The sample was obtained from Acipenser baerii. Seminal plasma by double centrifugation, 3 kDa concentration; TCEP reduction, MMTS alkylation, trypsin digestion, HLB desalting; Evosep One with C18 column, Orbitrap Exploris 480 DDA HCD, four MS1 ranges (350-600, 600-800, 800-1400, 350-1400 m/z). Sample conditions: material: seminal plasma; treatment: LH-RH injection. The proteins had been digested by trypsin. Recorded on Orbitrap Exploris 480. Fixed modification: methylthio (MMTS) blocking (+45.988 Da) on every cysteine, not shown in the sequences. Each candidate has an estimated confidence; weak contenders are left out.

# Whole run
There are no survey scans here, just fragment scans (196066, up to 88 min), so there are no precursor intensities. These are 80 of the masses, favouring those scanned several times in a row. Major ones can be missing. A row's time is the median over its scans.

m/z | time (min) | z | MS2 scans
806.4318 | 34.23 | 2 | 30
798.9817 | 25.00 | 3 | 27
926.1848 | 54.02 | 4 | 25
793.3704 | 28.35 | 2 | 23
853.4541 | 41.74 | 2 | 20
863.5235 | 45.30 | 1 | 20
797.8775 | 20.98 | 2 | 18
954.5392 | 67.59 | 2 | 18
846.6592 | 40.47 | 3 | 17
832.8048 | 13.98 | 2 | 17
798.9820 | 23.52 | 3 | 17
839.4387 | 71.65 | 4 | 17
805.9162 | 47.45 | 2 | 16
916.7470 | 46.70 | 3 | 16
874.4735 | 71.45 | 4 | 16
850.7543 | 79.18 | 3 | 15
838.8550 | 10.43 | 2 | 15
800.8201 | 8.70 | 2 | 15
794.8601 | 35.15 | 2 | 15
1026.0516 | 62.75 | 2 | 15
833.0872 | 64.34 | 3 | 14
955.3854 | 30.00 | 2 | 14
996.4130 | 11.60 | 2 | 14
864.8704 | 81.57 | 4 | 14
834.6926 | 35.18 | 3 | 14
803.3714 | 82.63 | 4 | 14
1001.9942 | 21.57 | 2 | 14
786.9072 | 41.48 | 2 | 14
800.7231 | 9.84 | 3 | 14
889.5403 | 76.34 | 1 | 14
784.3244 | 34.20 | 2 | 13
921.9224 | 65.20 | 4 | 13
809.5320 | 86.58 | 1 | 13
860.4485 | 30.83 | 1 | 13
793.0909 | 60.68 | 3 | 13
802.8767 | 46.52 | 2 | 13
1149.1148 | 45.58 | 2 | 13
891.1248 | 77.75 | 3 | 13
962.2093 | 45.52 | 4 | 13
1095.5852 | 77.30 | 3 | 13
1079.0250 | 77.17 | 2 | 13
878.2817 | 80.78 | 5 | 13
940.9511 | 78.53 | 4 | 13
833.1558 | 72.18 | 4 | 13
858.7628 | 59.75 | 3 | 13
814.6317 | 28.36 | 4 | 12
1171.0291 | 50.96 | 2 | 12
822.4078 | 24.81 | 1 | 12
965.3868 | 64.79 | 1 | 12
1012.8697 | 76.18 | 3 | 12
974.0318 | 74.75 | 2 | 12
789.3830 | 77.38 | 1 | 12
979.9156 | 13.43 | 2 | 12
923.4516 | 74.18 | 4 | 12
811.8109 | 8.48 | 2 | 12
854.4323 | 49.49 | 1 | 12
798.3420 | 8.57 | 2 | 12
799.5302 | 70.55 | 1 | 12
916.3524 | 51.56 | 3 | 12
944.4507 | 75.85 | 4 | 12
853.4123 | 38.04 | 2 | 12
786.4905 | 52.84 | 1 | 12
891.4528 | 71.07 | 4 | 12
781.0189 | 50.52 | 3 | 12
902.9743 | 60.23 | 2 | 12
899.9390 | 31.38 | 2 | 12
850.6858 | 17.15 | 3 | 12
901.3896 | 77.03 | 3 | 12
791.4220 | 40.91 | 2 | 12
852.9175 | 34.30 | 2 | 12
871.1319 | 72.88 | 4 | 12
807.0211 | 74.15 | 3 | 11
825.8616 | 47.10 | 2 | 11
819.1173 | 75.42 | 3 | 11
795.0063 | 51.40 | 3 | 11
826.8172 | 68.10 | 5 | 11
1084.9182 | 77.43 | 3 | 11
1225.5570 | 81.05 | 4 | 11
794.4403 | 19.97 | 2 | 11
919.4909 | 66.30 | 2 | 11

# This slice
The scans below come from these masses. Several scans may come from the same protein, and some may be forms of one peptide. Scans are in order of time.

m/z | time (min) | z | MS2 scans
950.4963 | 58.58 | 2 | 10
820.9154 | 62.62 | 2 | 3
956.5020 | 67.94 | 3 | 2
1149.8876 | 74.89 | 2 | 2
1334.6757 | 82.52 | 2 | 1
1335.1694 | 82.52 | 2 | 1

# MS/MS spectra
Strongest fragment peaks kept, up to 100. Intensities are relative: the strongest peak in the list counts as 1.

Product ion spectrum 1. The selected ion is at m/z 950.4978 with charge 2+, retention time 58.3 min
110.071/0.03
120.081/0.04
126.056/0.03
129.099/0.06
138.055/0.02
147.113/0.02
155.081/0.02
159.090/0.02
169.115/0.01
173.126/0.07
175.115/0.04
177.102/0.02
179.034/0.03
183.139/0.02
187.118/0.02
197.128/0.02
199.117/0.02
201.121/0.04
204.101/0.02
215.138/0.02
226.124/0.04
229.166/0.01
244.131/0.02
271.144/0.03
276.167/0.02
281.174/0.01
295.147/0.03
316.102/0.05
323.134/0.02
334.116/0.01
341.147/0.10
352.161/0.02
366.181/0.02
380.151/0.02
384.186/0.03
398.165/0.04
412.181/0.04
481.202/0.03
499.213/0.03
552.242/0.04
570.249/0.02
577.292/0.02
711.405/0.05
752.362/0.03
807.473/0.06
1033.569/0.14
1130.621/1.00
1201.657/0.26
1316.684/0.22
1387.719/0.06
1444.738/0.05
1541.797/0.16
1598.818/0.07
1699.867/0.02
Top candidate: SITGPGADAPPEGLFTITR (prob. 0.99)
From: Cadherin-1 (AOXY_G18235, A0AAD8D3U3, Acipenser oxyrinchus)
Peak labels: {"y2": 276.167, "y7": 807.473, "y9": 1033.569, "y10": 1130.621, "y11": 1201.657, "y12": 1316.684, "y13": 1387.719, "y14": 1444.738, "y15": 1541.797, "y16": 1598.818, "y17": 1699.867, "b2": 201.121, "b9-H2O": 752.362, "a2": 173.126, "internal GP": 155.081, "internal IT-H2O": 197.128, "internal IT": 215.138, "internal PGAD": 341.147, "internal PGADA": 412.181, "immonium F": 120.081}

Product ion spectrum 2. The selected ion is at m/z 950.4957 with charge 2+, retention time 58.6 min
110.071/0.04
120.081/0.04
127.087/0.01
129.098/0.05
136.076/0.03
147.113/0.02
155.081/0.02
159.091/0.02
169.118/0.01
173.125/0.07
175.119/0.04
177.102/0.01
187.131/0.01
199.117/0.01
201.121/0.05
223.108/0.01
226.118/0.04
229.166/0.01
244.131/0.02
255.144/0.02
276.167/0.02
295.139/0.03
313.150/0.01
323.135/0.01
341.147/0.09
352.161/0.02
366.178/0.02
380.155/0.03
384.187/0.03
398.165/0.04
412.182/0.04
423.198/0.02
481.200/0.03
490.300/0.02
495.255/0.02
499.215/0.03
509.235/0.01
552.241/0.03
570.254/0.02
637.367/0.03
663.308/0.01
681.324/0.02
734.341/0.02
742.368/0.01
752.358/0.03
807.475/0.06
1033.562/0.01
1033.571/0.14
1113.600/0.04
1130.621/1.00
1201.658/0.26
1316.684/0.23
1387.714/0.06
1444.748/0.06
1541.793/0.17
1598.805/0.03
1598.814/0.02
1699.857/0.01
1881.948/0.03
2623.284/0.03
Same precursor as scan 1 and at about the same time. Shared peaks include scan 1's y10, y11, y12, y13, y14, y15, y16 and y17.
Top candidate: SITGPGADAPPEGLFTITR (prob. 0.99)
From: Cadherin-1 (AOXY_G18235, A0AAD8D3U3, Acipenser oxyrinchus)
Peak labels: {"y1": 175.119, "y2": 276.167, "y4": 490.300, "y5": 637.367, "y7": 807.475, "y9": 1033.571, "y10": 1130.621, "y11": 1201.658, "y12": 1316.684, "y13": 1387.714, "y14": 1444.748, "y15": 1541.793, "y16": 1598.814, "y17": 1699.857, "b2": 201.121, "y10-NH3": 1113.600, "b6-H2O": 495.255, "b8-H2O": 681.324, "b9-H2O": 752.358, "a2": 173.125, "internal GP-CO": 127.087, "internal GP": 155.081, "internal PGA": 226.118, "internal TGPG": 313.150, "internal PGAD": 341.147, "internal PGADA": 412.182, "internal PGADAP": 509.235, "immonium F": 120.081}

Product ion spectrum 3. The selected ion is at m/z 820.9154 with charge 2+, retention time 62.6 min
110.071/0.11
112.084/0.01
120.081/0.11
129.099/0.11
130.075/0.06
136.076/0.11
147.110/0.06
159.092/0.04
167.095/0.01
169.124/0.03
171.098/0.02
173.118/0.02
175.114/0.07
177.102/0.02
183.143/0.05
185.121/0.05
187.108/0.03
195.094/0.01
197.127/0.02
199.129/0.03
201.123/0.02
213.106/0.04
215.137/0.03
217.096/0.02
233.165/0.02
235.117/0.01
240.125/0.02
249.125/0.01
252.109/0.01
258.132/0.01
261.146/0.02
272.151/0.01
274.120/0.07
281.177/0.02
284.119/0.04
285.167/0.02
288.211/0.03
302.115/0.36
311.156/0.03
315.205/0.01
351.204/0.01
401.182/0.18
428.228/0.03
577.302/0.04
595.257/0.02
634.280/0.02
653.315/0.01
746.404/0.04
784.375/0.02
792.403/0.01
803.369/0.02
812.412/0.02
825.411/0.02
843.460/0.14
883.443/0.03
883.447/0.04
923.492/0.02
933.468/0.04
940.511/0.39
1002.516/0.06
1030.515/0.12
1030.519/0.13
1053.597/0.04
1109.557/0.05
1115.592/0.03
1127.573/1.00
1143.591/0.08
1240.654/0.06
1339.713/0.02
Top candidate: DWVIPPISVSENER (prob. 0.90)
From: Cadherin-1 (AOXY_G18235, A0AAD8D3U3, Acipenser oxyrinchus)
Peak labels: {"y5": 634.280, "y8": 933.468, "y9": 1030.515, "y10": 1127.573, "y11": 1240.654, "y12": 1339.713, "b2": 302.115, "b3": 401.182, "y10-H2O": 1109.557, "a2": 274.120, "precursor-NH3^2": 812.412, "internal SV": 187.108, "internal IS": 201.123, "immonium W": 159.092}

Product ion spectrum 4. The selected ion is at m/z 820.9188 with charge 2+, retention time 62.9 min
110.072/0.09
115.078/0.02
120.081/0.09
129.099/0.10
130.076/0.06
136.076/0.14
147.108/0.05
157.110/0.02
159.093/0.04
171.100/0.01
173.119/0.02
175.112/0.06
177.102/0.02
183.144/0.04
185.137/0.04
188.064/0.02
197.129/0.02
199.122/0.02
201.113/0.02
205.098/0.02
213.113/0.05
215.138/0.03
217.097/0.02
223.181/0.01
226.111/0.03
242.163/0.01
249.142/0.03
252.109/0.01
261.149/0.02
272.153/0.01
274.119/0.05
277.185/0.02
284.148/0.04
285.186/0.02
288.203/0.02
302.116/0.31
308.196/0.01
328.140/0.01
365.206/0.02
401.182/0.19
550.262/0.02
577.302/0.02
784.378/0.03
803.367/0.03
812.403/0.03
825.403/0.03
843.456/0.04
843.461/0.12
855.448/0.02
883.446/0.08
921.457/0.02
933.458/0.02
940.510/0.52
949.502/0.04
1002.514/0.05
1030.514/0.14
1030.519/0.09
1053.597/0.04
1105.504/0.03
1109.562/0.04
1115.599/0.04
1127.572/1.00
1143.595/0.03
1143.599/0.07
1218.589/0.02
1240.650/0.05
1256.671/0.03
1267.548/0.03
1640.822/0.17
The same precursor as scan 3 and at about the same time. The peaks in common include that scan's b2, b3, y8, y9, y10 and y11.
Top candidate: DWVIPPISVSENER (prob. 0.90)
From: Cadherin-1 (AOXY_G18235, A0AAD8D3U3, Acipenser oxyrinchus)
Peak labels: {"y8": 933.458, "y9": 1030.514, "y10": 1127.572, "y11": 1240.650, "b2": 302.116, "b3": 401.182, "y1-H2O": 157.110, "y10-H2O": 1109.562, "a2": 274.119, "precursor-NH3^2": 812.403, "precursor": 1640.822, "internal IPP": 308.196, "immonium W": 159.093}

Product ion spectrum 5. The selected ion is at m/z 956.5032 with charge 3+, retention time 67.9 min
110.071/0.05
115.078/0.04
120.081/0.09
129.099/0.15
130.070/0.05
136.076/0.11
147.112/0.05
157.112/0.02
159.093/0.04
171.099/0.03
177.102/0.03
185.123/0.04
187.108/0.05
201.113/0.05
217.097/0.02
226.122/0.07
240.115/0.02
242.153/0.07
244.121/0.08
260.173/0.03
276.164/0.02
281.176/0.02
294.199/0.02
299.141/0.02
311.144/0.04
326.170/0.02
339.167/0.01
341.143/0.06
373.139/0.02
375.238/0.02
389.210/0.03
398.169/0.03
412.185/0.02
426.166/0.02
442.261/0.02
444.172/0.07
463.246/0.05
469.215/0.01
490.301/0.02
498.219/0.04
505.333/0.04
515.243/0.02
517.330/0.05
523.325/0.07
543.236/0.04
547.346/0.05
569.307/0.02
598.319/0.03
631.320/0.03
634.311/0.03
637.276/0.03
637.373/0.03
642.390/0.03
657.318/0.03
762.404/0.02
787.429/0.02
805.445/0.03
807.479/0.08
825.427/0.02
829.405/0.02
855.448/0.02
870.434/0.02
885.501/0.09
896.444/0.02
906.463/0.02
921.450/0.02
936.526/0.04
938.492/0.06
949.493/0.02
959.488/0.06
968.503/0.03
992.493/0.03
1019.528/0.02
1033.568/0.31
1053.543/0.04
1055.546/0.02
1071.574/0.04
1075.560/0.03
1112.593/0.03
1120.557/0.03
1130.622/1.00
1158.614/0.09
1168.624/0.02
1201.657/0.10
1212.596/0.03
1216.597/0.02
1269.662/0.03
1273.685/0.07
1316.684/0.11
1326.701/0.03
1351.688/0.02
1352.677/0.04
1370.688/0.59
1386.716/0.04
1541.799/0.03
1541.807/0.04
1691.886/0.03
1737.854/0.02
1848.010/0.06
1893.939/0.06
Against scan 1, this peptide measures about 967.51 Da heavier. Shared peaks include that scan's y2, y7, y9, y10, y11, y12 and y15. Shifted by that mass: scan 1's b2 to 1168.624 (b10 here).
Top candidate: AKEITVYYSITGPGADAPPEGLFTITR (prob. 0.99)
From: Cadherin-1 (AOXY_G18235, A0AAD8D3U3, Acipenser oxyrinchus)
Peak labels: {"y2": 276.164, "y4": 490.301, "y5": 637.373, "y7": 807.479, "y8": 936.526, "y9": 1033.568, "y10": 1130.622, "y11": 1201.657, "y12": 1316.684, "y15": 1541.799, "b4": 442.261, "b6": 642.390, "b7": 805.445, "b8": 968.503, "b9": 1055.546, "b10": 1168.624, "b11": 1269.662, "b12": 1326.701, "b17": 1737.854, "y10-H2O": 1112.593, "y13-NH3": 1370.688, "y15-H2O^2": 762.404, "b7-H2O": 787.429, "internal PGAD": 341.143, "internal PGADA": 412.185, "immonium F": 120.081, "immonium Y": 136.076}

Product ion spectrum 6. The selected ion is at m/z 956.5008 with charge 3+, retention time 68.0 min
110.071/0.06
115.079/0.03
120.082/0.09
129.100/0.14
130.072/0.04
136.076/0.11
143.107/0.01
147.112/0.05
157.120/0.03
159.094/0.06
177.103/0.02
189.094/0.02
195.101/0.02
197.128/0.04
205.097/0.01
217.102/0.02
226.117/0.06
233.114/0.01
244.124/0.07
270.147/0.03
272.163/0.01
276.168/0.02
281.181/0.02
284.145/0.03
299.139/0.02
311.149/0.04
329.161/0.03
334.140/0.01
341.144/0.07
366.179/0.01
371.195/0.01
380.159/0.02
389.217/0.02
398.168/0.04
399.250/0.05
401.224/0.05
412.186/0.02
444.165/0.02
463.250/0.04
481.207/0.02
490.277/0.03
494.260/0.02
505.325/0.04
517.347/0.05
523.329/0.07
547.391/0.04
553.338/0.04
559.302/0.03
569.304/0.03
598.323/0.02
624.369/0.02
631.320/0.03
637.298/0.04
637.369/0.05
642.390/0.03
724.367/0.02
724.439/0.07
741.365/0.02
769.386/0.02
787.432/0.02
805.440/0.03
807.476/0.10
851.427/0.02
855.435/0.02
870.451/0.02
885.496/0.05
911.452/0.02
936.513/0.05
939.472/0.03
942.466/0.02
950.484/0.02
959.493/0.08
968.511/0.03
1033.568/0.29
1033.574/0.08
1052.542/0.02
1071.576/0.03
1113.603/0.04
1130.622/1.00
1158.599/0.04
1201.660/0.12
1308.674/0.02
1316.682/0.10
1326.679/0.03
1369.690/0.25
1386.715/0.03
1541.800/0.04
The same precursor as scan 5 and at about the same time. Recurring here: scan 5's y5, y7, y8, y9, y10, y11, y12 and y15.
Top candidate: AKEITVYYSITGPGADAPPEGLFTITR (prob. 0.99)
From: Cadherin-1 (AOXY_G18235, A0AAD8D3U3, Acipenser oxyrinchus)
Peak labels: {"y2": 276.168, "y5": 637.369, "y7": 807.476, "y8": 936.513, "y9": 1033.568, "y10": 1130.622, "y11": 1201.660, "y12": 1316.682, "y15": 1541.800, "y19^2": 950.484, "b5^2": 272.163, "b6": 642.390, "b7": 805.440, "b8": 968.511, "b12": 1326.679, "y2-NH3^2": 130.072, "y10-NH3": 1113.603, "b6-H2O": 624.369, "b7-H2O": 787.432, "b12-H2O": 1308.674, "internal PGAD": 341.144, "internal PGADA": 412.186, "internal PPEGL": 494.260, "immonium F": 120.082, "immonium Y": 136.076}

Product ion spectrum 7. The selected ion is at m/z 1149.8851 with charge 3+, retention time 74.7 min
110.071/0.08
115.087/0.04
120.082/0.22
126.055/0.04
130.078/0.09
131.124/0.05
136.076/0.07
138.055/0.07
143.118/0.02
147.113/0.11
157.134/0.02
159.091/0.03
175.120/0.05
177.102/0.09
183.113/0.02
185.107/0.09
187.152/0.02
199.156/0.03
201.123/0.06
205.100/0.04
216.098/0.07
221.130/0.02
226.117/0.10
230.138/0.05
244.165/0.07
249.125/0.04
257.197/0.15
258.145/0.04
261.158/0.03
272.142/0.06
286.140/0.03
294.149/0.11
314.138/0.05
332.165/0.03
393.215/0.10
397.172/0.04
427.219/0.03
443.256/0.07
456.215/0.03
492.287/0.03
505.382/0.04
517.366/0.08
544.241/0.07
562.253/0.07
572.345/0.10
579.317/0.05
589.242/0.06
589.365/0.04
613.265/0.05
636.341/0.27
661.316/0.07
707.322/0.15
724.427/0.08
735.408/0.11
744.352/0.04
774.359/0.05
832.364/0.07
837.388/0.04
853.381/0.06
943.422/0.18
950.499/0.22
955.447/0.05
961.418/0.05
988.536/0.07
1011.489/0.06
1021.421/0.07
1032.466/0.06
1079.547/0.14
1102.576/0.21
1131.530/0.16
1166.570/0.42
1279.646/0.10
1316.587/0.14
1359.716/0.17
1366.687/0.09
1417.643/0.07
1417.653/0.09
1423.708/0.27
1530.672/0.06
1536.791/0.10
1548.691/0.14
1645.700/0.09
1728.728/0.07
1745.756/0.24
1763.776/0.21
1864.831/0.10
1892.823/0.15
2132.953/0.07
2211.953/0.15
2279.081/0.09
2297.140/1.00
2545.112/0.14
Top candidate: VTDQNDNRPEFTMNTFLGSISEGSAVGSVVM[Oxidation]K via the M+1 peak (prob. 0.98)
From: Cadherin-1 (AOXY_G18235, A0AAD8D3U3, Acipenser oxyrinchus)
Peak labels: {"y1": 147.113, "y2": 294.149, "y3": 393.215, "y4": 492.287, "y5": 579.317, "y6": 636.341, "y7": 735.408, "y10": 950.499, "y11": 1079.547, "y12": 1166.570, "y13": 1279.646, "y14": 1366.687, "y15": 1423.708, "y16": 1536.791, "b2": 201.123, "b8": 943.422, "b11": 1316.587, "b12": 1417.643, "b13": 1548.691, "b15": 1763.776, "y6-CH4SO": 572.345, "y12-CH4SO": 1102.576, "y15-CH4SO": 1359.716, "b2-H2O": 183.113, "b13-H2O": 1530.672, "b14-NH3": 1645.700, "b15-H2O": 1745.756, "b16-H2O": 1892.823, "b18-NH3^2": 1032.466, "internal NT": 216.098, "internal FT-CO": 221.130, "internal FT": 249.125, "internal LGS": 258.145, "internal FL": 261.158, "immonium F": 120.082}

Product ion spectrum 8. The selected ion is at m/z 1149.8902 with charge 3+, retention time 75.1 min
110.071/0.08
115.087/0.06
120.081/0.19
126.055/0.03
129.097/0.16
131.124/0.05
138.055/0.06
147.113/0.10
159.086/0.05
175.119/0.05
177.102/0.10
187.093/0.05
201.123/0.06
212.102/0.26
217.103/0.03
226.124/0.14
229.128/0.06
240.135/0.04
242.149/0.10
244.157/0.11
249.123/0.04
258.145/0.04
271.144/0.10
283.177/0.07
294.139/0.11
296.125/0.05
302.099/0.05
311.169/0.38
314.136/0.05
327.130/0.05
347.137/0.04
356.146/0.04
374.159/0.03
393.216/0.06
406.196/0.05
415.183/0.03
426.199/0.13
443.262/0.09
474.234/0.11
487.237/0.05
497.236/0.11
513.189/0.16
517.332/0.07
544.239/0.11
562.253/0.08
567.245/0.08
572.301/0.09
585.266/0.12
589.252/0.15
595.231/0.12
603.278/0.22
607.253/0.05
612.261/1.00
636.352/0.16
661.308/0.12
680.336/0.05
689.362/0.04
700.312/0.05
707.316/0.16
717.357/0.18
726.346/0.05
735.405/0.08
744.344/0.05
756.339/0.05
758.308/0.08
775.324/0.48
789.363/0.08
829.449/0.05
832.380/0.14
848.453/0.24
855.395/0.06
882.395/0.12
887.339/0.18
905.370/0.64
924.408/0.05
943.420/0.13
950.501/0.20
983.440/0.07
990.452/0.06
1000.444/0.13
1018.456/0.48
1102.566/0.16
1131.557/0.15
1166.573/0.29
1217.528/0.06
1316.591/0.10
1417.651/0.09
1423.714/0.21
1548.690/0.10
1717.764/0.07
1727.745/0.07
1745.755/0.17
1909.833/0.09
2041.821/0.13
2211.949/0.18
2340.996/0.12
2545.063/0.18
Top candidate: VTDQNDNRPEFTMNTFLGSISEGSAVGSVVM[Oxidation]K via the M+1 peak (prob. 0.90)
From: Cadherin-1 (AOXY_G18235, A0AAD8D3U3, Acipenser oxyrinchus)
Peak labels: {"y1": 147.113, "y3": 393.216, "y7": 735.405, "y10": 950.501, "y12": 1166.573, "y15": 1423.714, "b2": 201.123, "b8": 943.420, "b10^2": 585.266, "b11": 1316.591, "b12": 1417.651, "b13": 1548.690, "b15^2": 882.395, "b4-H2O": 426.199, "b12-H2O^2": 700.312, "b15-H2O": 1745.755, "immonium F": 120.081}

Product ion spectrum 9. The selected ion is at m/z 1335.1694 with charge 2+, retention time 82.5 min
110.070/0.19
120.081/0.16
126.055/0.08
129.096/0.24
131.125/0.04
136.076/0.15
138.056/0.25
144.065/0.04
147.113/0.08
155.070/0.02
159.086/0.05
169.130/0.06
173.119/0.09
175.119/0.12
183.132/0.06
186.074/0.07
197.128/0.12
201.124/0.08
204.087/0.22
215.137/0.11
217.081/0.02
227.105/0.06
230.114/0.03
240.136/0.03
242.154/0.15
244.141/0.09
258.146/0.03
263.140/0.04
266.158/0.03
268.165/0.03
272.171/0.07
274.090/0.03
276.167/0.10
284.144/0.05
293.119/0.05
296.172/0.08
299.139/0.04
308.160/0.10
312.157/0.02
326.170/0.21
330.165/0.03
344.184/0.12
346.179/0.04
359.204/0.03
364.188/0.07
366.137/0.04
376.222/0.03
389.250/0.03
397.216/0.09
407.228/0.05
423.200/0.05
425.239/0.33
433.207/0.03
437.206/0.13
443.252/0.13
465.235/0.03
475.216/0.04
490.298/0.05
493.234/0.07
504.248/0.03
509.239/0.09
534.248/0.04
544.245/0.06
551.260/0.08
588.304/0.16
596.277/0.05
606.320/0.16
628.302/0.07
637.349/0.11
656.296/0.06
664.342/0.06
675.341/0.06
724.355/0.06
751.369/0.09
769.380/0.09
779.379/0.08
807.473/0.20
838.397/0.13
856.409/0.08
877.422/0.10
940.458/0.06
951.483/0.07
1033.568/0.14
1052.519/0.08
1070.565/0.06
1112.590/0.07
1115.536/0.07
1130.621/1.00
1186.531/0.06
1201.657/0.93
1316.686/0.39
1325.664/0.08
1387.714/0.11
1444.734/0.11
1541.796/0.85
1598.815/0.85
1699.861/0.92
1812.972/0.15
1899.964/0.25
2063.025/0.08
Top candidate: EITVYYSITGPGADAPPEGLFTITR via the M+1 peak (prob. 0.99)
From: Cadherin-1 (AOXY_G18235, A0AAD8D3U3, Acipenser oxyrinchus)
Peak labels: {"y1": 175.119, "y2": 276.167, "y3": 389.250, "y4": 490.298, "y7": 807.473, "y9": 1033.568, "y10": 1130.621, "y11": 1201.657, "y12": 1316.686, "y13": 1387.714, "y14": 1444.734, "y15": 1541.796, "y16": 1598.815, "y17": 1699.861, "y18": 1812.972, "y19": 1899.964, "y20": 2063.025, "b3": 344.184, "b4": 443.252, "b5": 606.320, "b6": 769.380, "b7": 856.409, "b3-H2O": 326.170, "b4-H2O": 425.239, "b5-H2O": 588.304, "b6-H2O": 751.369, "b7-H2O": 838.397, "b8-H2O": 951.483, "b9-H2O": 1052.519, "a2": 215.137, "precursor-H2O^2": 1325.664, "internal TV": 201.124, "internal VY": 263.140, "internal TVY-H2O": 346.179, "internal TVY": 364.188, "internal YSIT": 465.235, "internal PGADAP": 509.239, "immonium F": 120.081, "immonium Y": 136.076}

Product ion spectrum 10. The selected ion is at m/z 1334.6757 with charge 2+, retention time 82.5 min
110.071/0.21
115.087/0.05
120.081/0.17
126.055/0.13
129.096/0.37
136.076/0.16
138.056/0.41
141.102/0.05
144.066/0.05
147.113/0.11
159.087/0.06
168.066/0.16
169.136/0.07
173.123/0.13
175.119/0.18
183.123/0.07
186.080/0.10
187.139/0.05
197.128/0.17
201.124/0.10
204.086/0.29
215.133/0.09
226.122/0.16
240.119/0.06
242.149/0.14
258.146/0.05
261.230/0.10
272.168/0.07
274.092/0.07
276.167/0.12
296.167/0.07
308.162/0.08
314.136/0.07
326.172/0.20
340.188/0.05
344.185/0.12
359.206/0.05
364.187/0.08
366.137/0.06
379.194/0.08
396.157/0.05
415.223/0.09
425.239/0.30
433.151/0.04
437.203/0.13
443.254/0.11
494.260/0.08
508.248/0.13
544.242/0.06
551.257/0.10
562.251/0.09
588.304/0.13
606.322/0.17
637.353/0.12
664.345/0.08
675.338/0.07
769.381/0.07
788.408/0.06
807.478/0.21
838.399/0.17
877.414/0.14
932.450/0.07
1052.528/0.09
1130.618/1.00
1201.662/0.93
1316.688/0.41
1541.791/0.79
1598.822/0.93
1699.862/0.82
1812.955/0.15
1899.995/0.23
Against scan 6, this peptide measures about 199.14 Da lighter. The peaks in common include scan 6's y2, y7, y10, y11, y12 and y15. Shifted by that mass: scan 6's b6 to 443.254 (b4 here), b8 to 769.381 (b6 here).
Top candidate: EITVYYSITGPGADAPPEGLFTITR (prob. 0.99)
From: Cadherin-1 (AOXY_G18235, A0AAD8D3U3, Acipenser oxyrinchus)
Peak labels: {"y1": 175.119, "y2": 276.167, "y7": 807.478, "y10": 1130.618, "y11": 1201.662, "y12": 1316.688, "y15": 1541.791, "y16": 1598.822, "y17": 1699.862, "y18": 1812.955, "y19": 1899.995, "b3": 344.185, "b4": 443.254, "b5": 606.322, "b6": 769.381, "b3-H2O": 326.172, "b4-H2O": 425.239, "b5-H2O": 588.304, "b7-H2O": 838.399, "b9-H2O": 1052.528, "internal TV": 201.124, "internal TVY": 364.187, "internal PPEGL": 494.260, "immonium F": 120.081, "immonium Y": 136.076}

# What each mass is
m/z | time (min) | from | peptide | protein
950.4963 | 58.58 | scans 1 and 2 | SITGPGADAPPEGLFTITR | Cadherin-1 (A0AAD8D3U3)
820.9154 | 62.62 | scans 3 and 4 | DWVIPPISVSENER | Cadherin-1 (A0AAD8D3U3)
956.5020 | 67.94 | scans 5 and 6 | AKEITVYYSITGPGADAPPEGLFTITR | Cadherin-1 (A0AAD8D3U3)
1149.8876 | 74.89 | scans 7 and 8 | VTDQNDNRPEFTMNTFLGSISEGSAVGSVVM[Oxidation]K via the M+1 peak | Cadherin-1 (A0AAD8D3U3)
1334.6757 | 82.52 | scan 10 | EITVYYSITGPGADAPPEGLFTITR | Cadherin-1 (A0AAD8D3U3)
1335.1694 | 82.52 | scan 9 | EITVYYSITGPGADAPPEGLFTITR via the M+1 peak | Cadherin-1 (A0AAD8D3U3)

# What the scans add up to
- Scans 1, 2, 3, 4, 5, 6, 7, 8, 9 and 10: 5 peptides of Cadherin-1 (AOXY_G18235, A0AAD8D3U3, Acipenser oxyrinchus). These scans cover residues 165-178, 193-219 and 262-293 of its 888 residues.